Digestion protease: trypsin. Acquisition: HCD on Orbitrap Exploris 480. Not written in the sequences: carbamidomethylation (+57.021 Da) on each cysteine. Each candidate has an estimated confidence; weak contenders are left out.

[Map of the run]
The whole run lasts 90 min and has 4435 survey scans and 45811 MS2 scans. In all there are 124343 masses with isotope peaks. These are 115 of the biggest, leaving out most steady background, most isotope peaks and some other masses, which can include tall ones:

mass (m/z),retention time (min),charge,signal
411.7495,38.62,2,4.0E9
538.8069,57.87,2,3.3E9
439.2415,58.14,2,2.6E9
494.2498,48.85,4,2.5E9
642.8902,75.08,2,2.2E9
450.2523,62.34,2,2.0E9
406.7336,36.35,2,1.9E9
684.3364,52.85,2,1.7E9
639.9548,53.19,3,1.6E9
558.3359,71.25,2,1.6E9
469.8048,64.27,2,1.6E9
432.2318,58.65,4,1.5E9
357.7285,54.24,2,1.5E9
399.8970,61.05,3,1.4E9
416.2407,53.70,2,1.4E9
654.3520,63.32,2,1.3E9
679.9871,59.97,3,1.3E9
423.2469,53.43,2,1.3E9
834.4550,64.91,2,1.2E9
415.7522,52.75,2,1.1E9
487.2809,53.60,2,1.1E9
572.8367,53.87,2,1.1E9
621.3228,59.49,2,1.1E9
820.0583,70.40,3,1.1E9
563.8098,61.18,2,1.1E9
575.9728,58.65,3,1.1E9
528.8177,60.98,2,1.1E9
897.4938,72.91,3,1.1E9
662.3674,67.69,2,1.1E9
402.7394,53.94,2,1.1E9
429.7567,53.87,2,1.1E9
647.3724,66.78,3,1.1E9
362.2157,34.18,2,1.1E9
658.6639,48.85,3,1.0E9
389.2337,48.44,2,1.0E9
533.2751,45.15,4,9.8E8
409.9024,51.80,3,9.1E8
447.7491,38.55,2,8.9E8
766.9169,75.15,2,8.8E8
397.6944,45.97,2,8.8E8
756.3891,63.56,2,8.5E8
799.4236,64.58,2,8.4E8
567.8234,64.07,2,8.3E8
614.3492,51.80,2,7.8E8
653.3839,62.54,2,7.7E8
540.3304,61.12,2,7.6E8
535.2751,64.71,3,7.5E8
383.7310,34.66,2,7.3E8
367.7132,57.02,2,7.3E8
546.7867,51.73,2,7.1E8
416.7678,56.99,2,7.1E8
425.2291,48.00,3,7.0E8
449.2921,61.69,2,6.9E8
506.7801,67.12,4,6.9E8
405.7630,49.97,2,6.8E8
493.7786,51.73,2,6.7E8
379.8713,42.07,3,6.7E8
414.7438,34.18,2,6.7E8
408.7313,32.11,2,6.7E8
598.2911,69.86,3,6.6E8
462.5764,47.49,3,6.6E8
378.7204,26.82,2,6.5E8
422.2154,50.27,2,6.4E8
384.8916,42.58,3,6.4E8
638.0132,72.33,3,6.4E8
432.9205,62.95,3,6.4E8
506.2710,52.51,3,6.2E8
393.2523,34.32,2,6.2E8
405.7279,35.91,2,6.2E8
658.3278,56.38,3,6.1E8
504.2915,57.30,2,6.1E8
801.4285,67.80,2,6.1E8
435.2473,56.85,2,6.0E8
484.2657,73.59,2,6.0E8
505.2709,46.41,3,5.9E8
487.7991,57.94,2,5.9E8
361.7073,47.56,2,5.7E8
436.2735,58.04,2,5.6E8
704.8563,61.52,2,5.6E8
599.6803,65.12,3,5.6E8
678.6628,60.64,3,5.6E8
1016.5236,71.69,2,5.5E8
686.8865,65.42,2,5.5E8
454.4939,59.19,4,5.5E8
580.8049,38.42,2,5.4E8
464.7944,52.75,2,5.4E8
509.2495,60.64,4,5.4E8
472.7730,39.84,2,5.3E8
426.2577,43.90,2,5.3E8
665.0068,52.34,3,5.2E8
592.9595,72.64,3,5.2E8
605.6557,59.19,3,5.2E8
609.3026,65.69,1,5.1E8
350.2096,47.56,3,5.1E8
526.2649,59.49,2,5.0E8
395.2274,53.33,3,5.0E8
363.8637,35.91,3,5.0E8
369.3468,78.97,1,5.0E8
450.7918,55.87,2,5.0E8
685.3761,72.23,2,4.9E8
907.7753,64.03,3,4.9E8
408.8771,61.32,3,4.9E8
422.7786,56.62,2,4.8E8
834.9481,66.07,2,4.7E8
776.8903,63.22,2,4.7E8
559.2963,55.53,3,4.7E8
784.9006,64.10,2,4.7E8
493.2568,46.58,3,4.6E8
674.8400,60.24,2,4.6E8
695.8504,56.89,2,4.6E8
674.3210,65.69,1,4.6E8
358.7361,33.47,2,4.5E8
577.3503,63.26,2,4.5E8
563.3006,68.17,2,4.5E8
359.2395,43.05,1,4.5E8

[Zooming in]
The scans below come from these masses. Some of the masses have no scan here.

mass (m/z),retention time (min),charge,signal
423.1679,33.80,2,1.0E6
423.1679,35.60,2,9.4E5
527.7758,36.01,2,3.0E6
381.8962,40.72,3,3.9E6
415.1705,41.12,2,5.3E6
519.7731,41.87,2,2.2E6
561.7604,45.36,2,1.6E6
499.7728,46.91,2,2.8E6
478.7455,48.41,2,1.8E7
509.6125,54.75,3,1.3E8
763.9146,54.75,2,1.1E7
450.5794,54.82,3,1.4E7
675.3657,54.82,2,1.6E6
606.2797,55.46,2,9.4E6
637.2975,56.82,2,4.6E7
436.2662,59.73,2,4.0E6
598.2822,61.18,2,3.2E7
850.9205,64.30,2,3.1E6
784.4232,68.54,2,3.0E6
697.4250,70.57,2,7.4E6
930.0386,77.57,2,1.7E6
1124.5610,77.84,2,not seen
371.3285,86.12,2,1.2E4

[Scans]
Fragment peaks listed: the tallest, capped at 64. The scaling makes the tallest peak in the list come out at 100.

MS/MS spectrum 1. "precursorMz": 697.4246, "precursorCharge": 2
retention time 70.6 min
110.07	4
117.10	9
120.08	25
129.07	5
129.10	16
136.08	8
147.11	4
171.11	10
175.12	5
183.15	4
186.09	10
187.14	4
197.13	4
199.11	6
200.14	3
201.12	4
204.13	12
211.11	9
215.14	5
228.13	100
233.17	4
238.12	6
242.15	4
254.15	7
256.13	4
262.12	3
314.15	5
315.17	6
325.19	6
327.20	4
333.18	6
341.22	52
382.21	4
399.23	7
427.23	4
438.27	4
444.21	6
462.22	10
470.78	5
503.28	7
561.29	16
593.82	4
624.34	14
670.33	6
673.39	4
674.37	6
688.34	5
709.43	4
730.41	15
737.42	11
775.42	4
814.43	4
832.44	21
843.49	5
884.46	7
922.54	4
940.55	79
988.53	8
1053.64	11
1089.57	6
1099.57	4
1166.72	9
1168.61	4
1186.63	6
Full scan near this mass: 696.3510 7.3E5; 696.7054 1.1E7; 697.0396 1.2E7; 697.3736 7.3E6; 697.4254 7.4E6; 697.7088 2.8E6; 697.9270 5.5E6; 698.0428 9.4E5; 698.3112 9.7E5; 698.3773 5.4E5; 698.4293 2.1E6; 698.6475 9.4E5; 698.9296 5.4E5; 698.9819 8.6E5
Interpretation: VQIIPLGGLGEIGK
Reliability: probable, 95%
Peak annotations: b2 = 228.13; y10 = 940.55; b3 = 341.22; y1-H2O = 129.10; y8 = 730.41; y2 = 204.13; y11 = 1053.64; LG internal = 171.11; b2-NH3 = 211.11; y12 = 1166.72; y5 = 503.28; PLGG internal = 325.19; y10++ = 470.78; y9 = 843.49; QI internal = 242.15; y1 = 147.11; PLGGL internal = 438.27; y7 = 673.39; y10-H2O = 922.54; a2 = 200.14
Apparently also in the isolation window: AGGAGLGGFLTPTGVGTIVEEGK (3+), giving b2 = 129.07; b3 = 186.09; b5 = 314.15; y3 = 333.18; b6 = 427.23; y4 = 462.22; y5 = 561.29; y6 = 674.37; b9 = 688.34; y7 = 775.42; y8 = 832.44; y10 = 988.53; y11 = 1089.57; y12 = 1186.63

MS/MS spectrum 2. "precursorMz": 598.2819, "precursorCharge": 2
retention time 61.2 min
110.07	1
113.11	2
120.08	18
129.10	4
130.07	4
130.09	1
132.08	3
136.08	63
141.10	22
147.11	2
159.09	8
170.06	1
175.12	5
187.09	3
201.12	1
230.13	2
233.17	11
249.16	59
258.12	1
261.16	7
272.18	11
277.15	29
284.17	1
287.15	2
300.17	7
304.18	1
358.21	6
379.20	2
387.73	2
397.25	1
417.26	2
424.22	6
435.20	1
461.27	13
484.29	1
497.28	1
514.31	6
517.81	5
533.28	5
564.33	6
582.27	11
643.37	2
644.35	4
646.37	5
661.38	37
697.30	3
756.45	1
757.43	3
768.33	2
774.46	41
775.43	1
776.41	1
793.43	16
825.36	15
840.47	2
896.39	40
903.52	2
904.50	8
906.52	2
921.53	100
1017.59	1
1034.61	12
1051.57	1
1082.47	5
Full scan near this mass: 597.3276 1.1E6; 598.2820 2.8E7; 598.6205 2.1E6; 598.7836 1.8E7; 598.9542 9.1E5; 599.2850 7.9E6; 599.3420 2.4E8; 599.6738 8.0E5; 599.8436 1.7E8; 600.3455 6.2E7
Interpretation: IWAGADFMER
Reliability: confident, 99%
Peak annotations: y8 = 896.39; immonium F = 120.08; y7 = 825.36; a2 = 272.18; y4 = 582.27; immonium W = 159.09; b2 = 300.17; y9 = 1082.47; y1 = 175.12; y5 = 697.30; y6 = 768.33; y3 = 435.20

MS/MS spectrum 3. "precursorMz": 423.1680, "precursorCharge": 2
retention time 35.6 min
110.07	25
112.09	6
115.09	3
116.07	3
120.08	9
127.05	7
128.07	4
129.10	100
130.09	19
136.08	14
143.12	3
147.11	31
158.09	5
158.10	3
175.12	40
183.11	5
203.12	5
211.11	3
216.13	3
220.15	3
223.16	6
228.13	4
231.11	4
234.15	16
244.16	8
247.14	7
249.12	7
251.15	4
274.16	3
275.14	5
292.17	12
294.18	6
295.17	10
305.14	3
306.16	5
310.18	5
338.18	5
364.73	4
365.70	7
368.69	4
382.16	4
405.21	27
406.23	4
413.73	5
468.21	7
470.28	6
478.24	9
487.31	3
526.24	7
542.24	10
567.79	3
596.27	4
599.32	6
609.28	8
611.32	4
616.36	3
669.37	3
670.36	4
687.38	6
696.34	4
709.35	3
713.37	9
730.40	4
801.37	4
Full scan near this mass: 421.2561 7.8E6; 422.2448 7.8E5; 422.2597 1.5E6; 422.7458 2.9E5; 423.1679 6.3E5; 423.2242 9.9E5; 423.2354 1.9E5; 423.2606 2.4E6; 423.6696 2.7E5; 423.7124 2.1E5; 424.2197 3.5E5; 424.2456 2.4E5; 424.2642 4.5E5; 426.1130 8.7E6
Interpretation: GDM[+15.9949]GMYR
Reliability: possible, 60%
Alternative assignments: GDMGM[+15.9949]YR (unlikely, 30%)
Peak annotations (first sequence): y1 = 175.12; immonium Y = 136.08; y5-CH4SO = 609.28; y4 = 526.24; immonium R-NH3 = 112.09; y2 = 338.18; y1-NH3 = 158.09

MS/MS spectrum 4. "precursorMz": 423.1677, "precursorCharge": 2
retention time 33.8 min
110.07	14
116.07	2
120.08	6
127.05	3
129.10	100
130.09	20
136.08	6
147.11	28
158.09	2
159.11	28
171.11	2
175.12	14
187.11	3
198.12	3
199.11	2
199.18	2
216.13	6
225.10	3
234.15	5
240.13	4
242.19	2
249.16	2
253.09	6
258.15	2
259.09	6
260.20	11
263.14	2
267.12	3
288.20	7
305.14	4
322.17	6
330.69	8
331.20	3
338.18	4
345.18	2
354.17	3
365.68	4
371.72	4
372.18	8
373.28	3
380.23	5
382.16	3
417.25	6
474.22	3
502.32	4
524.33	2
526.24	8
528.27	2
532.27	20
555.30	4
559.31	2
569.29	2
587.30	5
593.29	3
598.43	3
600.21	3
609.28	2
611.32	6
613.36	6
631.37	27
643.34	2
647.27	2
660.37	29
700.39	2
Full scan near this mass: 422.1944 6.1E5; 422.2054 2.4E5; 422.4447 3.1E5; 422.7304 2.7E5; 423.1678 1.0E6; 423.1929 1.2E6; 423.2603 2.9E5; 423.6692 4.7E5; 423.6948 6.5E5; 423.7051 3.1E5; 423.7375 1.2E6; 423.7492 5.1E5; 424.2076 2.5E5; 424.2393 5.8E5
Interpretation: GDM[+15.9949]GMYR
Reliability: probable, 90%
Peak annotations: y1 = 175.12; y4 = 526.24; immonium Y = 136.08; y2 = 338.18; y1-NH3 = 158.09; y5-CH4SO = 609.28

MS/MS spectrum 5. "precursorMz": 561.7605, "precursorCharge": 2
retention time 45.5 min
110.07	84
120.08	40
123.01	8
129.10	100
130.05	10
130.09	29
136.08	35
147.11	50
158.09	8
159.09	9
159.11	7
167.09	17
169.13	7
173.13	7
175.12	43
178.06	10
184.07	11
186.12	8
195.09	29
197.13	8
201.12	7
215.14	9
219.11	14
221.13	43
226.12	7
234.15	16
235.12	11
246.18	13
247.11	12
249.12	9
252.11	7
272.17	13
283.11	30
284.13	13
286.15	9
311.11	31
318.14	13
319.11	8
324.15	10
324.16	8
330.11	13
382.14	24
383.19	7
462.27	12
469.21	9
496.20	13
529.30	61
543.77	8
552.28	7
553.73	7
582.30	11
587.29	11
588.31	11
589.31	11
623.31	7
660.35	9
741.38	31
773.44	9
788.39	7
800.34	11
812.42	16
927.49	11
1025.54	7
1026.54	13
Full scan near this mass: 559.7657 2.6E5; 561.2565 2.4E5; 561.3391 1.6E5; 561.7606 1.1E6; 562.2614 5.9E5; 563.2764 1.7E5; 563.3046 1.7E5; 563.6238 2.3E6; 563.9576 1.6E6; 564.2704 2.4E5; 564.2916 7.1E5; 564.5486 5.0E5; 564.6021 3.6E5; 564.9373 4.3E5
Interpretation: M[+15.9949]YAPDPADVK
Reliability: confident, 99%
Peak annotations: y1-H2O = 129.10; y5 = 529.30; y1 = 147.11; immonium Y = 136.08; b2 = 311.11; y7 = 741.38; a2 = 283.11; y1-NH3 = 130.09; b3 = 382.14; y8 = 812.42; PDPAD internal = 496.20; y2 = 246.18; APD internal = 284.13; b3-CH4SO = 318.14; b2-CH4SO = 247.11; PADV internal = 383.19

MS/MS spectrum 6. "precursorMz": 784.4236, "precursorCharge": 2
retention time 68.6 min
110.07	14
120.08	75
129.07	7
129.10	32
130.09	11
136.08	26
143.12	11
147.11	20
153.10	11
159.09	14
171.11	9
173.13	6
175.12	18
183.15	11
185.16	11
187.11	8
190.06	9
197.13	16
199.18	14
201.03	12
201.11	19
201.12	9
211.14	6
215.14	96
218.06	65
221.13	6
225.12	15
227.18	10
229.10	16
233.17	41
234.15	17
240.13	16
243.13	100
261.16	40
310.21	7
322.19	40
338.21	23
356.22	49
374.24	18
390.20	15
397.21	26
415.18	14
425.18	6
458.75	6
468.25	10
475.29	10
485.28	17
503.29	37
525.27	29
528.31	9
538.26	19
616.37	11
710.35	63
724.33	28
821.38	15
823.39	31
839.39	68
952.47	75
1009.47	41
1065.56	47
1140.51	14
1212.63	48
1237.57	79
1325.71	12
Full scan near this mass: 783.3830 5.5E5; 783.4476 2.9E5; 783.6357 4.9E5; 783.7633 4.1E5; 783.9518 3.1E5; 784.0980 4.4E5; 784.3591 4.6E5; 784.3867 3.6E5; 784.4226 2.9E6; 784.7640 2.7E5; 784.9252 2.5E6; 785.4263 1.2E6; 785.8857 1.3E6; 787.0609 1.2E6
Interpretation: EIIFLIEGQGAYSK
Reliability: confident, 99%
Peak annotations: b2 = 243.13; a2 = 215.14; y9 = 952.47; immonium F = 120.08; y8 = 839.39; y7 = 710.35; b3 = 356.22; y11 = 1212.63; y10 = 1065.56; IF-CO internal = 233.17; IF internal = 261.16; b4 = 503.29; y1-H2O = 129.10; y5 = 525.27; immonium Y = 136.08; y3 = 397.21; b3-H2O = 338.21; y1 = 147.11; IIF internal = 374.24; y2 = 234.15; b4-H2O = 485.28; y8-H2O = 821.38; b2-H2O = 225.12; II-CO internal = 199.18; y12 = 1325.71; b5 = 616.37; y1-NH3 = 130.09; a4 = 475.29; y4 = 468.25; II internal = 227.18; GA internal = 129.07
Apparently also in the isolation window: GCIPMWVADTDFR (2+), giving y1 = 175.12; b2 = 218.06; y2 = 322.19; y4 = 538.26; y6 = 724.33; y7 = 823.39; y8 = 1009.47; y9 = 1140.51; y10 = 1237.57

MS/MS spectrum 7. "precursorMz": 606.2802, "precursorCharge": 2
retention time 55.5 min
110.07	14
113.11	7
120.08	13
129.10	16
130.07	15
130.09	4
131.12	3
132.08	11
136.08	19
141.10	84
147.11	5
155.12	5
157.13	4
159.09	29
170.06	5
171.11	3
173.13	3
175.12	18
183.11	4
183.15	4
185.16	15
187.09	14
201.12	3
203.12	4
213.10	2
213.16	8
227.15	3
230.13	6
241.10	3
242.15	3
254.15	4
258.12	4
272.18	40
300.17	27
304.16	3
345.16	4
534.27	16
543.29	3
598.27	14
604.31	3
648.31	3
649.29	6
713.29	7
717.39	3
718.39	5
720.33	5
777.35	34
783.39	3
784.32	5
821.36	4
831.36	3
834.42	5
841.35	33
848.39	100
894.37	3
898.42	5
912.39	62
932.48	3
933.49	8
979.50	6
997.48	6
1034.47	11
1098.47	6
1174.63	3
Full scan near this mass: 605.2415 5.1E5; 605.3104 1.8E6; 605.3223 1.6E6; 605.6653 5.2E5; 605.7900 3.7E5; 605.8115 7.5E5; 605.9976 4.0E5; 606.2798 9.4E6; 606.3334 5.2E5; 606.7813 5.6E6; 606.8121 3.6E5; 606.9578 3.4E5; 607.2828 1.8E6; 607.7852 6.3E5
Against scan 2, the neutral mass is about 16.00 Da heavier. Recurring here: scan 2's b2 and y1. Shifted by that mass: that scan's y4 to 598.27, y5 to 713.29, y7 to 841.35, y8 to 912.39, y9 to 1098.47.
Interpretation: IWAGADFM[+15.9949]ER
Reliability: confident, 99%
Peak annotations: y8-CH4SO = 848.39; y8 = 912.39; a2 = 272.18; y7-CH4SO = 777.35; y7 = 841.35; immonium W = 159.09; b2 = 300.17; y1 = 175.12; y4-CH4SO = 534.27; y4 = 598.27; immonium F = 120.08; y9-CH4SO = 1034.47; y5 = 713.29; y5-CH4SO = 649.29; y9 = 1098.47; y6-CH4SO = 720.33; y8-H2O = 894.37; y2 = 304.16

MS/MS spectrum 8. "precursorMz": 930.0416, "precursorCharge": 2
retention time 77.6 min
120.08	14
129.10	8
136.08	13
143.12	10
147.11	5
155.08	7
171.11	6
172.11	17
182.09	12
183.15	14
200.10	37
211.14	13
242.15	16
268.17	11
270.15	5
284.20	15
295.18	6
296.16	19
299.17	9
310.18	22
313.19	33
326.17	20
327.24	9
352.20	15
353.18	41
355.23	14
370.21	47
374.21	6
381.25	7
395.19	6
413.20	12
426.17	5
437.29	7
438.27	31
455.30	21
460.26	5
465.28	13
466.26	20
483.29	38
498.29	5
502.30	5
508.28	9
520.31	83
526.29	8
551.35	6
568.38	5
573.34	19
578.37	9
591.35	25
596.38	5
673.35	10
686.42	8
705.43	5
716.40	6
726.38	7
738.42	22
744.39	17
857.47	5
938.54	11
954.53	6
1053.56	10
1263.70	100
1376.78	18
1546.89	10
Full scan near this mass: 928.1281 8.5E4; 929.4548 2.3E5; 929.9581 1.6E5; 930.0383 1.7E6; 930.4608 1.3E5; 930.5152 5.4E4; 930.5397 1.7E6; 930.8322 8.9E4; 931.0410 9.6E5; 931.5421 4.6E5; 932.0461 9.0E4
Interpretation: QAIGIIPIDSIFAPIYK
Reliability: confident, 99%
Peak annotations: y11 = 1263.70; y4 = 520.31; b4 = 370.21; b4-NH3 = 353.18; b5 = 483.29; b2 = 200.10; b3 = 313.19; y5 = 591.35; y2 = 310.18; y6 = 738.42; a5 = 455.30; b5-NH3 = 466.26; PID internal = 326.17; b3-NH3 = 296.16; y12 = 1376.78; a2 = 172.11; AIG internal = 242.15; b4-H2O = 352.20; IGI internal = 284.20; immonium F = 120.08; AIGI internal = 355.23; IP-CO internal = 183.15; IP internal = 211.14; b5-H2O = 465.28; immonium Y = 136.08; PIDS internal = 413.20; b2-H2O = 182.09; y8 = 938.54; PIDSIF internal = 673.35; y9 = 1053.56; y14 = 1546.89; IG-CO internal = 143.12; b6-H2O = 578.37; y1-H2O = 129.10; PIDSI internal = 526.29; GIIP internal = 381.25; PIY internal = 374.21; IG internal = 171.11; b3-H2O = 295.18; y1 = 147.11; b6 = 596.38; a6 = 568.38; y4-H2O = 502.30

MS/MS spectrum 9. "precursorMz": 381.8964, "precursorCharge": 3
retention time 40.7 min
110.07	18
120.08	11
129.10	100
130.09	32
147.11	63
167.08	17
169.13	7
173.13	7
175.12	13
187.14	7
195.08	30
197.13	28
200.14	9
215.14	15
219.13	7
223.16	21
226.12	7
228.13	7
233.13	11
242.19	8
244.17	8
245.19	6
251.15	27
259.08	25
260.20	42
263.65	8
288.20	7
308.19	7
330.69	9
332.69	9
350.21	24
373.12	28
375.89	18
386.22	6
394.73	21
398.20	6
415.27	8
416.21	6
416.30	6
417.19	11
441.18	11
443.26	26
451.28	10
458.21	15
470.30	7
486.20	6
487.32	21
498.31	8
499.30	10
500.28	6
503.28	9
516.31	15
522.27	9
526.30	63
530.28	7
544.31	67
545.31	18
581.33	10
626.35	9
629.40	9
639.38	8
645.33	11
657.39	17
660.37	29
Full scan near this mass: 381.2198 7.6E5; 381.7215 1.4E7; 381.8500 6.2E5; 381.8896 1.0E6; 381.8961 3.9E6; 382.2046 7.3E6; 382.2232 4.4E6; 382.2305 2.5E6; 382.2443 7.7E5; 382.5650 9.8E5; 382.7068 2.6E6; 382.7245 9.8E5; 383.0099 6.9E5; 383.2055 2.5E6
Interpretation: no peptide assigned

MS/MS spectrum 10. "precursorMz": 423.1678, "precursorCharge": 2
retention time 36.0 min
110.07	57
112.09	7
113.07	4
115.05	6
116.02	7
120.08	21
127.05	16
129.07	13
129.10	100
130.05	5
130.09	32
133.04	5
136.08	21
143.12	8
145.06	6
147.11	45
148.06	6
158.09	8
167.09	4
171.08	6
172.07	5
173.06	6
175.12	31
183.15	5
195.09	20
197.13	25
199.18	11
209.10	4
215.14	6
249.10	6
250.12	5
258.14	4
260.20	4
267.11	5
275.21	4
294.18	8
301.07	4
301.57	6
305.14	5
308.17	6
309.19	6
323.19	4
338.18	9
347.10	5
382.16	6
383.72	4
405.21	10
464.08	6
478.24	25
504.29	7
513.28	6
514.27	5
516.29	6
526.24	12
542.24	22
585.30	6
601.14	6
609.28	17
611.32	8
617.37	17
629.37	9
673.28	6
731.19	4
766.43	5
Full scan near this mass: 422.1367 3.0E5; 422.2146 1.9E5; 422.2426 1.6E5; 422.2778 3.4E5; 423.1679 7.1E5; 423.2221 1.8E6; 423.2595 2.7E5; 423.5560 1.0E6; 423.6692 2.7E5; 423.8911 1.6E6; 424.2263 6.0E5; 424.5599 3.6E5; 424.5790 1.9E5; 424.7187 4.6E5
Interpretation: GDMGM[+15.9949]YR
Reliability: possible, 45%
Alternative assignments: GDM[+15.9949]GMYR (possible, 45%)
Peak annotations (first sequence): y1 = 175.12; y4-CH4SO = 478.24; y4 = 542.24; immonium Y = 136.08; y5-CH4SO = 609.28; y2 = 338.18; y1-NH3 = 158.09; immonium R-NH3 = 112.09; a2 = 145.06; y5 = 673.28; b2 = 173.06

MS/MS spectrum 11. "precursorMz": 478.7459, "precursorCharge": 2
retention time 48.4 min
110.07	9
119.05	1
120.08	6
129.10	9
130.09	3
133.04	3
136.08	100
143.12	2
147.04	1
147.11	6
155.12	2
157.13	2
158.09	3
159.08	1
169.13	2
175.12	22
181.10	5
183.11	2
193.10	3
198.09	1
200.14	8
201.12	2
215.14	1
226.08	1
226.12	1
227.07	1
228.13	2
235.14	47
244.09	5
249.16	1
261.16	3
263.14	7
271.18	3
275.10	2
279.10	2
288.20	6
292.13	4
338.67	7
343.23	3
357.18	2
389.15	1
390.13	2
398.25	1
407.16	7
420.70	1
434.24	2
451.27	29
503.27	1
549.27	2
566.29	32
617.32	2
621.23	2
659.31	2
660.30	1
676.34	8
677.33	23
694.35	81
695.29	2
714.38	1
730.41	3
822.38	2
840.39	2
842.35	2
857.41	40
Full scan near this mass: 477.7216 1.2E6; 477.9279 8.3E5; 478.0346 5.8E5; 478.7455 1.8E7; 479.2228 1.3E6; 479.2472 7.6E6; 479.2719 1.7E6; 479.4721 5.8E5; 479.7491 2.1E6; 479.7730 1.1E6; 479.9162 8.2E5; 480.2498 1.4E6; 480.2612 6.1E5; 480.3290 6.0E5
Interpretation: VYQDYLR
Reliability: probable, 95%
Peak annotations: immonium Y = 136.08; y5 = 694.35; a2 = 235.14; y6 = 857.41; y4 = 566.29; y3 = 451.27; y5-NH3 = 677.33; y1 = 175.12; y5-H2O = 676.34; y5-H2O++ = 338.67; b2 = 263.14; YQD internal = 407.16; y2 = 288.20; QD internal = 244.09; YQ internal = 292.13; y2-NH3 = 271.18; y1-NH3 = 158.09; y6-NH3 = 840.39; y3-NH3 = 434.24; y4-NH3 = 549.27; DY internal = 279.10; y6-NH3++ = 420.70

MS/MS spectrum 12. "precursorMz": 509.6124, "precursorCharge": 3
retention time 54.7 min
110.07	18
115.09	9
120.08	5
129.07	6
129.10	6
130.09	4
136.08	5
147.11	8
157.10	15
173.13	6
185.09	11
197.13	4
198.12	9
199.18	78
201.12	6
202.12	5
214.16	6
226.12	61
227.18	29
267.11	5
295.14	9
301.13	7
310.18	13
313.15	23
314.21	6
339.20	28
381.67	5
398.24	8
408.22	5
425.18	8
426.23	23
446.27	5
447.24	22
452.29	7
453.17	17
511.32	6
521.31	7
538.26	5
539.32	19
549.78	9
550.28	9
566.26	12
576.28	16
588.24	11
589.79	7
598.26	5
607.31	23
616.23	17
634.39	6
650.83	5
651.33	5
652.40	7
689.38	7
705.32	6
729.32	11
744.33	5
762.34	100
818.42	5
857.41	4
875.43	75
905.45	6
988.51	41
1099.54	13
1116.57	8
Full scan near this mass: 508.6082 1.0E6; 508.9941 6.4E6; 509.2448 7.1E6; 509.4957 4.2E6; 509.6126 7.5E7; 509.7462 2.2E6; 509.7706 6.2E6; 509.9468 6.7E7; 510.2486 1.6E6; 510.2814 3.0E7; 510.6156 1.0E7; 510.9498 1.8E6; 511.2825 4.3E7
Interpretation: ILSPQILGEEHYK
Reliability: possible, 50%
Alternative assignments: ILSPQIIGEEHYK (possible, 50%)
Peak annotations (first sequence): y6 = 762.34; a2 = 199.18; y7 = 875.43; PQ internal = 226.12; y8 = 988.51; b2 = 227.18; PQI internal = 339.20; y10++ = 607.31; LSPQ internal = 426.23; SPQ internal = 313.15; y3 = 447.24; b5 = 539.32; immonium H = 110.07; GEEH internal = 453.17; y4 = 576.28; SP-CO internal = 157.10; y2 = 310.18; y9-NH3 = 1099.54; SP internal = 185.09; y9-NH3++ = 550.28; SPQ-H2O internal = 295.14; y9-H2O++ = 549.78; PQ-CO internal = 198.12; y9 = 1116.57; y1 = 147.11; b5-H2O = 521.31; b6 = 652.40; PQIL internal = 452.29; HY internal = 301.13; b6-H2O = 634.39; y1-H2O = 129.10; a5 = 511.32; y5 = 705.32; b3 = 314.21; y11++ isotope = 651.33; immonium Y = 136.08; y11++ = 650.83; EH internal = 267.11; y6-H2O = 744.33; y6++ = 381.67; y1-NH3 = 130.09; y7-H2O = 857.41
Apparently also in the isolation window: LSEGWSLAR (2+), giving b2 = 201.12; y4 = 446.27; y6 = 689.38; y7 = 818.42; y8 = 905.45

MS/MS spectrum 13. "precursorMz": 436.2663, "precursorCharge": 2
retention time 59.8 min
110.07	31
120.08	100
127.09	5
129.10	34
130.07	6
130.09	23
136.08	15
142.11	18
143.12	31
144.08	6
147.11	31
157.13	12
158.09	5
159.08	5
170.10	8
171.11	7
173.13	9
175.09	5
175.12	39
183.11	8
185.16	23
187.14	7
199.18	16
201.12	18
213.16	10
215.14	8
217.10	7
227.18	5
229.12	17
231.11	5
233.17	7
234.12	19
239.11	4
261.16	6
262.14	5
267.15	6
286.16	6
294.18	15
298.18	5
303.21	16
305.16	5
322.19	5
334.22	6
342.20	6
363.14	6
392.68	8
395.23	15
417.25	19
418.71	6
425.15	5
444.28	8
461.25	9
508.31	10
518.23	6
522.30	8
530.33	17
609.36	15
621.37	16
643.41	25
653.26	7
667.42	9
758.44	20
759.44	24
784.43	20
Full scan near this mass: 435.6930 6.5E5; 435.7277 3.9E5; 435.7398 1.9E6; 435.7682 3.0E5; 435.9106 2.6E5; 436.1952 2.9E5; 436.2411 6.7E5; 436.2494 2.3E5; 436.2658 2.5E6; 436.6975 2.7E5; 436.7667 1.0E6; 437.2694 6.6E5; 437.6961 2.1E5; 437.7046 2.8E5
Interpretation: LDIILER
Reliability: probable, 95%
Peak annotations: y1 = 175.12; y5 = 643.41; y6 = 758.44; y3 = 417.25; a2 = 201.12; b2 = 229.12; y4 = 530.33; b3 = 342.20; y1-NH3 = 158.09

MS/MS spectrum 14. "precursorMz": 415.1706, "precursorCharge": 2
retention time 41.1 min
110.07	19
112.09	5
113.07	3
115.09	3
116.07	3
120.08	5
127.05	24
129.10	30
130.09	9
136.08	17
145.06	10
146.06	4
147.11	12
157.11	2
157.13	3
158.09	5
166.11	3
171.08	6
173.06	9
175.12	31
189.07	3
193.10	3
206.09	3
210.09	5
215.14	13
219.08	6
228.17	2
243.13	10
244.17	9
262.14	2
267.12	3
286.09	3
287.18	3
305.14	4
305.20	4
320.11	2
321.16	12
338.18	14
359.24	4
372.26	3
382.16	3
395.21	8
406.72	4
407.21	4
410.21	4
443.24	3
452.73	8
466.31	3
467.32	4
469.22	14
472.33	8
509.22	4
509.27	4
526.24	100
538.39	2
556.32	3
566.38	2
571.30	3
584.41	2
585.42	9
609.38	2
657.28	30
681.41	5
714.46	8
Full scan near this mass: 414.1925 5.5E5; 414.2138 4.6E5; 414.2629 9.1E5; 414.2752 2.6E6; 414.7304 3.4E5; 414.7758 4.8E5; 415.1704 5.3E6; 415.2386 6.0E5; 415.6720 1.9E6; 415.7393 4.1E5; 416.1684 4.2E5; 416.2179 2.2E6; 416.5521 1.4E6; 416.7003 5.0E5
Relative to scan 4, this peptide measures about 15.99 Da lighter. Recurring here: that scan's y1, y2 and y4.
Interpretation: GDMGMYR
Reliability: confident, 98%
Peak annotations: y4 = 526.24; y1 = 175.12; y5 = 657.28; immonium Y = 136.08; y3 = 469.22; y2 = 338.18; y2-NH3 = 321.16; a2 = 145.06; b2 = 173.06; y1-NH3 = 158.09; immonium R-NH3 = 112.09; y4-NH3 = 509.22; b3-H2O = 286.09; MG internal = 189.07; y1-H2O = 157.11; MGM internal = 320.11

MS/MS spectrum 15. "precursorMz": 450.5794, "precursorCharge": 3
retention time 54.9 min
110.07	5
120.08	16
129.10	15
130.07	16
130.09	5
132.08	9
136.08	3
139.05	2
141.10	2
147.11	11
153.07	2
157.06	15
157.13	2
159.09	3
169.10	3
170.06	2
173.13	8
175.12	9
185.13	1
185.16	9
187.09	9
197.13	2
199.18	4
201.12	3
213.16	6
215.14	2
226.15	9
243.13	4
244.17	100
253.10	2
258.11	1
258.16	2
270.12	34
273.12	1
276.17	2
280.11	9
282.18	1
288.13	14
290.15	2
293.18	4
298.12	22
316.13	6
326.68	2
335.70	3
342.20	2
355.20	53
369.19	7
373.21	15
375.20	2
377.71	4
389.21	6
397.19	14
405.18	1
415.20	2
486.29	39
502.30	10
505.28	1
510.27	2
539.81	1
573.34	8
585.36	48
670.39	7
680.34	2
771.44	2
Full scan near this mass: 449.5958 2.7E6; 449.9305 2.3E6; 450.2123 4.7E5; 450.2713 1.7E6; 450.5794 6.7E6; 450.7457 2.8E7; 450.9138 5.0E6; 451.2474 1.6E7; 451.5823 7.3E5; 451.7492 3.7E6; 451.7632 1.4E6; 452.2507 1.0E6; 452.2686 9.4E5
Interpretation: FKQEFPAIVDR
Reliability: probable, 90%
Peak annotations: immonium F = 120.08; y4 = 502.30; y1 = 175.12; y5 = 573.34; y6 = 670.39; y3 = 389.21; y6++ = 335.70; b5 = 680.34; y2 = 290.15; b2-H2O = 258.16; b2 = 276.17; y2-NH3 = 273.12

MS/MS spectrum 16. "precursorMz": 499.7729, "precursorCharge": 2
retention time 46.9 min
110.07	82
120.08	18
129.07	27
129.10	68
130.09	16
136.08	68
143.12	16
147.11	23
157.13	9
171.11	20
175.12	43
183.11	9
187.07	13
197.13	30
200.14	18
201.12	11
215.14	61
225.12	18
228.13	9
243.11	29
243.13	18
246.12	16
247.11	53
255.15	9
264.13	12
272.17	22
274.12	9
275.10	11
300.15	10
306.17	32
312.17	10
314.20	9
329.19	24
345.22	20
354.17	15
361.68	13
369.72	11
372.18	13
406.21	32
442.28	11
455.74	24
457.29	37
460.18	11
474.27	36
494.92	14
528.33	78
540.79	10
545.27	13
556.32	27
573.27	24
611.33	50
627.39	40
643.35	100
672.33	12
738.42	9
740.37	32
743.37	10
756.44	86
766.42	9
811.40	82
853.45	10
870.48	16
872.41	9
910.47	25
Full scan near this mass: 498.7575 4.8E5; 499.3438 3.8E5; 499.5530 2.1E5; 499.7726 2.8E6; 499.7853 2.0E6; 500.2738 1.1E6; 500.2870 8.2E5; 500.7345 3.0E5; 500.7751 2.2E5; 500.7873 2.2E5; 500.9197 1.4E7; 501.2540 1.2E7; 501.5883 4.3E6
Interpretation: GANLSNLGPR
Reliability: confident, 99%
Peak annotations: y6 = 643.35; y7 = 756.44; y1 = 175.12; b3 = 243.11; y5 = 556.32; b2 = 129.07; y3 = 329.19; y2 = 272.17; y8 = 870.48; y4 = 442.28; y7-H2O++ = 369.72; y3-NH3 = 312.17; y8-NH3 = 853.45; y2-NH3 = 255.15; y7-H2O = 738.42

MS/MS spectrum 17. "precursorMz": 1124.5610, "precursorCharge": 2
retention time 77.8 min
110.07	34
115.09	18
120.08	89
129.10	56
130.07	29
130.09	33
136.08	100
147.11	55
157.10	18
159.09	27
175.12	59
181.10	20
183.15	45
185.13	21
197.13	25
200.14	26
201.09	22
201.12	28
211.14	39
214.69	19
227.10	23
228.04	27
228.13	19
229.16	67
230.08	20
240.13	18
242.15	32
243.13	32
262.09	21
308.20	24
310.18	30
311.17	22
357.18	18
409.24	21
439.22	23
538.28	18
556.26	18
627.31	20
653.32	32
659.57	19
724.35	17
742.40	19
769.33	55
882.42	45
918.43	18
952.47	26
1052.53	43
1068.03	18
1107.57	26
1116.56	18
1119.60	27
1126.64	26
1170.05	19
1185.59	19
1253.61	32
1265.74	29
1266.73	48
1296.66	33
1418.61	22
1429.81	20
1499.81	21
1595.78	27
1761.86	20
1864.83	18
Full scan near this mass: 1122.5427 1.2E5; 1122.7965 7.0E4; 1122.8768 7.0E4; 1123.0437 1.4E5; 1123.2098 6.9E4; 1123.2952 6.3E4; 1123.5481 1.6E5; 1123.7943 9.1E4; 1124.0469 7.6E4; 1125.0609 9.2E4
Interpretation: PPITEDALDMLGILSQDEYK
Reliability: confident, 98%
Peak annotations: immonium Y = 136.08; y1-H2O = 129.10; y1 = 147.11; y6 = 769.33; y7 = 882.42; y9 = 1052.53; y1-NH3 = 130.09; y11 = 1296.66; b12 = 1253.61; b6 = 653.32; y2 = 310.18; y14 = 1595.78; b9 = 952.47; b3 = 308.20; y3 = 439.22; b4 = 409.24; b5 = 538.28; PITED internal = 556.26; b7 = 724.35

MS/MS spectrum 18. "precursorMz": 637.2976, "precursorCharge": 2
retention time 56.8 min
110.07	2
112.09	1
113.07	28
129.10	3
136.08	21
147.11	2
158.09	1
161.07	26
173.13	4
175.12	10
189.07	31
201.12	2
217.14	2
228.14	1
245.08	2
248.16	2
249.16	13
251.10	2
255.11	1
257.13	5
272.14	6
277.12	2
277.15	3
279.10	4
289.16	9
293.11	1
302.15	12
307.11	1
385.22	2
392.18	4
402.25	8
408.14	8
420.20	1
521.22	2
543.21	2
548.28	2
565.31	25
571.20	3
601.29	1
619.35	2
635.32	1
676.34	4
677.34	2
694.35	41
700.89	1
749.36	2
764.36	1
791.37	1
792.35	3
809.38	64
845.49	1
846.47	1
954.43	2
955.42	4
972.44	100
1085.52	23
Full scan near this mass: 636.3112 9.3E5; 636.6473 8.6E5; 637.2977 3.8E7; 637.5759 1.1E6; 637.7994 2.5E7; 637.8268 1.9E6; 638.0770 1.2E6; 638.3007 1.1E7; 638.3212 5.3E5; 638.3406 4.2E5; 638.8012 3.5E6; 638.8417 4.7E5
Interpretation: GMIYDEYINR
Reliability: confident, 99%
Peak annotations: y7 = 972.44; y6 = 809.38; y5 = 694.35; b2 = 189.07; a2 = 161.07; y4 = 565.31; y8 = 1085.52; immonium Y = 136.08; IY-CO internal = 249.16; b3 = 302.15; y1 = 175.12; y2 = 289.16; y3 = 402.25; YDE internal = 408.14; y2-NH3 = 272.14; y5-H2O = 676.34; YD internal = 279.10; IYD internal = 392.18; y7-NH3 = 955.42; IY internal = 277.15; YDEY internal = 571.20; y6-NH3 = 792.35; y3-NH3 = 385.22; YD-CO internal = 251.10; IYDE internal = 521.22; y7-H2O = 954.43; DE internal = 245.08; y4-NH3 = 548.28; IN internal = 228.14; y1-NH3 = 158.09; EY internal = 293.11; y6-H2O = 791.37; immonium R-NH3 = 112.09

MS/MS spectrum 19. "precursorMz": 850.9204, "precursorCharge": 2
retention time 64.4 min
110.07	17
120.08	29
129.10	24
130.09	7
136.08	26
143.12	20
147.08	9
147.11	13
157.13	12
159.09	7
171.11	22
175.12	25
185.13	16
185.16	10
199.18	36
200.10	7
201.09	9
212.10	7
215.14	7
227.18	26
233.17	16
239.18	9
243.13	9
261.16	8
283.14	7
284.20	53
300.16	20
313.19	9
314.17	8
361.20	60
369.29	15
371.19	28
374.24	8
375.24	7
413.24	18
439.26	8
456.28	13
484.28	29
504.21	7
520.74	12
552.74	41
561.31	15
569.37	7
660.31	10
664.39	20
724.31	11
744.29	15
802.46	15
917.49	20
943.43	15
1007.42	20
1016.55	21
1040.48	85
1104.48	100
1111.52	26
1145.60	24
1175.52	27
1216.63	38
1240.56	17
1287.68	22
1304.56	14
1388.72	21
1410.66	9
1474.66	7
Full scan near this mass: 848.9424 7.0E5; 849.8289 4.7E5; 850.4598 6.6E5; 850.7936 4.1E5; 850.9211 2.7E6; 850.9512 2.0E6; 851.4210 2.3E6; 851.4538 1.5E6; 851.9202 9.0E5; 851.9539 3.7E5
Interpretation: ILGLEAPPADM[+15.9949]TDWR
Reliability: confident, 99%
Peak annotations: y9 = 1104.48; y9-CH4SO = 1040.48; y2 = 361.20; b3 = 284.20; y9++ = 552.74; a2 = 199.18; GLEA internal = 371.19; y10 = 1175.52; y10-CH4SO = 1111.52; b2 = 227.18; y1 = 175.12; y8 = 1007.42; GLE internal = 300.16; LGLE internal = 413.24; y11-CH4SO = 1240.56; y8-CH4SO = 943.43; y11 = 1304.56; y9-CH4SO++ = 520.74; y5 = 724.31; y5-CH4SO = 660.31; y13-CH4SO = 1410.66; LEA internal = 314.17; immonium W = 159.09; y8++ = 504.21; y13 = 1474.66
Apparently also in the isolation window: IAQTAAEVDQIWLSR (2+), giving b2 = 185.13; b3 = 313.19; y3 = 375.24; y4 = 561.31; y6 = 802.46; y7 = 917.49; y8 = 1016.55; y9 = 1145.60; y10 = 1216.63; y11 = 1287.68; y12 = 1388.72

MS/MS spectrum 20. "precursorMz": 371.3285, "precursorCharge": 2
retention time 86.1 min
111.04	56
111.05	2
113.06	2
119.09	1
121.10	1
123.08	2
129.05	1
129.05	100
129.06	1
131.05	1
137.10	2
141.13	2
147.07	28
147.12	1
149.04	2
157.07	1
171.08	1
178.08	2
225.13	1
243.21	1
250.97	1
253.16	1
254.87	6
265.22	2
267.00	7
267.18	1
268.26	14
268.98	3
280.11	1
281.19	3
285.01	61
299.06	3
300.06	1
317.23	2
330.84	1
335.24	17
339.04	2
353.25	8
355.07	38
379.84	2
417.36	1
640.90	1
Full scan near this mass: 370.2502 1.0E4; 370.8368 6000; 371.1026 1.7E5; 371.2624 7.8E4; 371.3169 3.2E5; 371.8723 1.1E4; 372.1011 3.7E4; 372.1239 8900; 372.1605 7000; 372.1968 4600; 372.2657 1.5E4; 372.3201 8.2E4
Interpretation: unidentified

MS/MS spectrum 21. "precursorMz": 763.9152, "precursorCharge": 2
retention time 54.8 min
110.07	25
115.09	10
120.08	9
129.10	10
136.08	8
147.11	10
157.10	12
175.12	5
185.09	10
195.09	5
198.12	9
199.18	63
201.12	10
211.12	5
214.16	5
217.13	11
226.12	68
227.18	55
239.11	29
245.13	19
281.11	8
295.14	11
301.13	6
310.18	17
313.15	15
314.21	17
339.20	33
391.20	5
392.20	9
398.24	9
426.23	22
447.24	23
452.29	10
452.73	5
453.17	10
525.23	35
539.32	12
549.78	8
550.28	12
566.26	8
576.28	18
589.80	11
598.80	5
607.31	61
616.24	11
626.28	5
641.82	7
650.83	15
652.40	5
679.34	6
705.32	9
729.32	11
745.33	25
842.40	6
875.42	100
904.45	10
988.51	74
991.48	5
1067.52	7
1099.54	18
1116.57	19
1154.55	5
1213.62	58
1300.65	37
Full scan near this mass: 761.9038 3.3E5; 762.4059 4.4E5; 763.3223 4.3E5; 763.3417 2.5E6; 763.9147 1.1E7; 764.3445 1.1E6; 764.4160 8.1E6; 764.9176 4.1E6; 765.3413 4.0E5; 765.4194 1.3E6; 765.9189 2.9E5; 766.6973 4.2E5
Interpretation: ILSPQILGEEHYK
Reliability: possible, 50%
Alternative assignments: ILSPQIIGEEHYK (possible, 50%)
Peak annotations (first sequence): y7 = 875.42; y8 = 988.51; PQ internal = 226.12; a2 = 199.18; y10++ = 607.31; y10 = 1213.62; b2 = 227.18; y11 = 1300.65; PQI internal = 339.20; immonium H = 110.07; y3 = 447.24; LSPQ internal = 426.23; y9 = 1116.57; y4 = 576.28; y9-NH3 = 1099.54; y2 = 310.18; b3 = 314.21; SPQ internal = 313.15; y11++ = 650.83; b5 = 539.32; y9-NH3++ = 550.28; SP-CO internal = 157.10; SPQ-H2O internal = 295.14; GEEH internal = 453.17; y1 = 147.11; y1-H2O = 129.10; PQIL internal = 452.29; LS internal = 201.12; SP internal = 185.09; PQ-CO internal = 198.12; y5 = 705.32; y9-H2O++ = 549.78; immonium Y = 136.08; y11-H2O++ = 641.82; HY internal = 301.13; y10-NH3++ = 598.80; b6 = 652.40

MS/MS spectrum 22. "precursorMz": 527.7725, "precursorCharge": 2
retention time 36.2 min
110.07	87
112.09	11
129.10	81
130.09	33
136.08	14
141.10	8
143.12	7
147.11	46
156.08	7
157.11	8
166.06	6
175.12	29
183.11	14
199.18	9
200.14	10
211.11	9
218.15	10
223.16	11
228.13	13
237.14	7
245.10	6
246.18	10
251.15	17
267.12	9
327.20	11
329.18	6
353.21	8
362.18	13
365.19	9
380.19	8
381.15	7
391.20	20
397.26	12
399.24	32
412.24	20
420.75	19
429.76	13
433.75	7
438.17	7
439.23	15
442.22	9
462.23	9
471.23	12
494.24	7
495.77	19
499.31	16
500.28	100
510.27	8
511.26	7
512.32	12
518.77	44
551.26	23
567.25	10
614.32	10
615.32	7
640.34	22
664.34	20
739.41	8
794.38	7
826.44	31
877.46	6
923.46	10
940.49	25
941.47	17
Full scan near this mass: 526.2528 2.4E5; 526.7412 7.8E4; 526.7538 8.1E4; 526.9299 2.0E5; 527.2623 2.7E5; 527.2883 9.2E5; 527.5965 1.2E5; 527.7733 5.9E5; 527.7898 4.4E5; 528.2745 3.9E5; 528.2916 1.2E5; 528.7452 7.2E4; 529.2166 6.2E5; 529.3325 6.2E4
Interpretation: IGDHQLPM[+15.9949]K
Reliability: probable, 95%
Peak annotations: immonium H = 110.07; y1-H2O = 129.10; y1 = 147.11; precursor-H2O++ = 518.77; y1-NH3 = 130.09; b5 = 551.26; b6 = 664.34; y3 = 391.20; precursor-CH4SO++ = 495.77; y8-CH4SO++ = 439.23; y8++ = 471.23; y3-CH4SO = 327.20; DHQL internal = 494.24; DHQ internal = 381.15; a2 = 143.12; GDHQ internal = 438.17; y5-NH3 = 615.32; y8-CH4SO = 877.46

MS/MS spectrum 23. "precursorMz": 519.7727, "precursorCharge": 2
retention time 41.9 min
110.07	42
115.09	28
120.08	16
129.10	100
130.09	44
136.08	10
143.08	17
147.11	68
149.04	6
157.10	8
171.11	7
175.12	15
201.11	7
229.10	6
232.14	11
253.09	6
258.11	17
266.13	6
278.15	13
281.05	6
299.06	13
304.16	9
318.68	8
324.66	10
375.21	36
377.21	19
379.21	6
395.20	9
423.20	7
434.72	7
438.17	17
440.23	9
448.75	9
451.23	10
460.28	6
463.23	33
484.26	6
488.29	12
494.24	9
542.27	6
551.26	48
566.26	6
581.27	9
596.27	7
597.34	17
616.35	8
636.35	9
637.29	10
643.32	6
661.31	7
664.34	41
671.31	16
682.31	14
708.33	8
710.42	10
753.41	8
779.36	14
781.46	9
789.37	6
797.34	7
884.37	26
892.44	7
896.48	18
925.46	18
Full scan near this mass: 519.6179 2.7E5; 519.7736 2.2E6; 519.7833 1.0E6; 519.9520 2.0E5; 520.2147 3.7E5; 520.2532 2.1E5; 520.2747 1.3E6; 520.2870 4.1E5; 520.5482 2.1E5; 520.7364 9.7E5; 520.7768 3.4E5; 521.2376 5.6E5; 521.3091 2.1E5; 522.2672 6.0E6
Against scan 22, the neutral mass is about 16.00 Da lighter. Recurring here: that scan's b5, b6 and y1. Moved by the same mass, divided by the ion's charge: that scan's y3 to 375.21, y8++ to 463.23.
Interpretation: IGDHQLPMK
Reliability: confident, 99%
Peak annotations: y1-H2O = 129.10; y1 = 147.11; b5 = 551.26; y1-NH3 = 130.09; immonium H = 110.07; b6 = 664.34; y3 = 375.21; y8++ = 463.23; y6++ = 377.21; y8 = 925.46; GDHQ internal = 438.17; y2 = 278.15; y4 = 488.29; DHQL internal = 494.24; a4 = 395.20; a6 = 636.35; y6 = 753.41; y5 = 616.35; y7++ = 434.72; b4 = 423.20; b2 = 171.11; b8 = 892.44; PM-CO internal = 201.11; HQ internal = 266.13; DH internal = 253.09; HQL internal = 379.21; PM internal = 229.10

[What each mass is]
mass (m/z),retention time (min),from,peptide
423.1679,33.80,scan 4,GDM[+15.9949]GMYR
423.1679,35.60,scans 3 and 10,GDM[+15.9949]GMYR (site uncertain)
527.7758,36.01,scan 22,IGDHQLPM[+15.9949]K
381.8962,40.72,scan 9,unassigned
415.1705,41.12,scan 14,GDMGMYR
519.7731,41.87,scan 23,IGDHQLPMK
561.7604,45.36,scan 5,M[+15.9949]YAPDPADVK
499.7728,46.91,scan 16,GANLSNLGPR
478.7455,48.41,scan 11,VYQDYLR
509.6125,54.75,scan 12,ILSPQILGEEHYK (I or L uncertain)
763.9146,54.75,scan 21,ILSPQILGEEHYK (I or L uncertain)
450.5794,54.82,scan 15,FKQEFPAIVDR
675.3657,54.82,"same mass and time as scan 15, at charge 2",FKQEFPAIVDR
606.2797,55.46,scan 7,IWAGADFM[+15.9949]ER
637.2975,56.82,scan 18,GMIYDEYINR
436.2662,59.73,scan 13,LDIILER
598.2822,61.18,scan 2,IWAGADFMER
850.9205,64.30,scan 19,ILGLEAPPADM[+15.9949]TDWR
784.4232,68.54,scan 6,EIIFLIEGQGAYSK
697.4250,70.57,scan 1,VQIIPLGGLGEIGK
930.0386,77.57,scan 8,QAIGIIPIDSIFAPIYK
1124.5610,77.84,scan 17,PPITEDALDMLGILSQDEYK
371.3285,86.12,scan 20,unassigned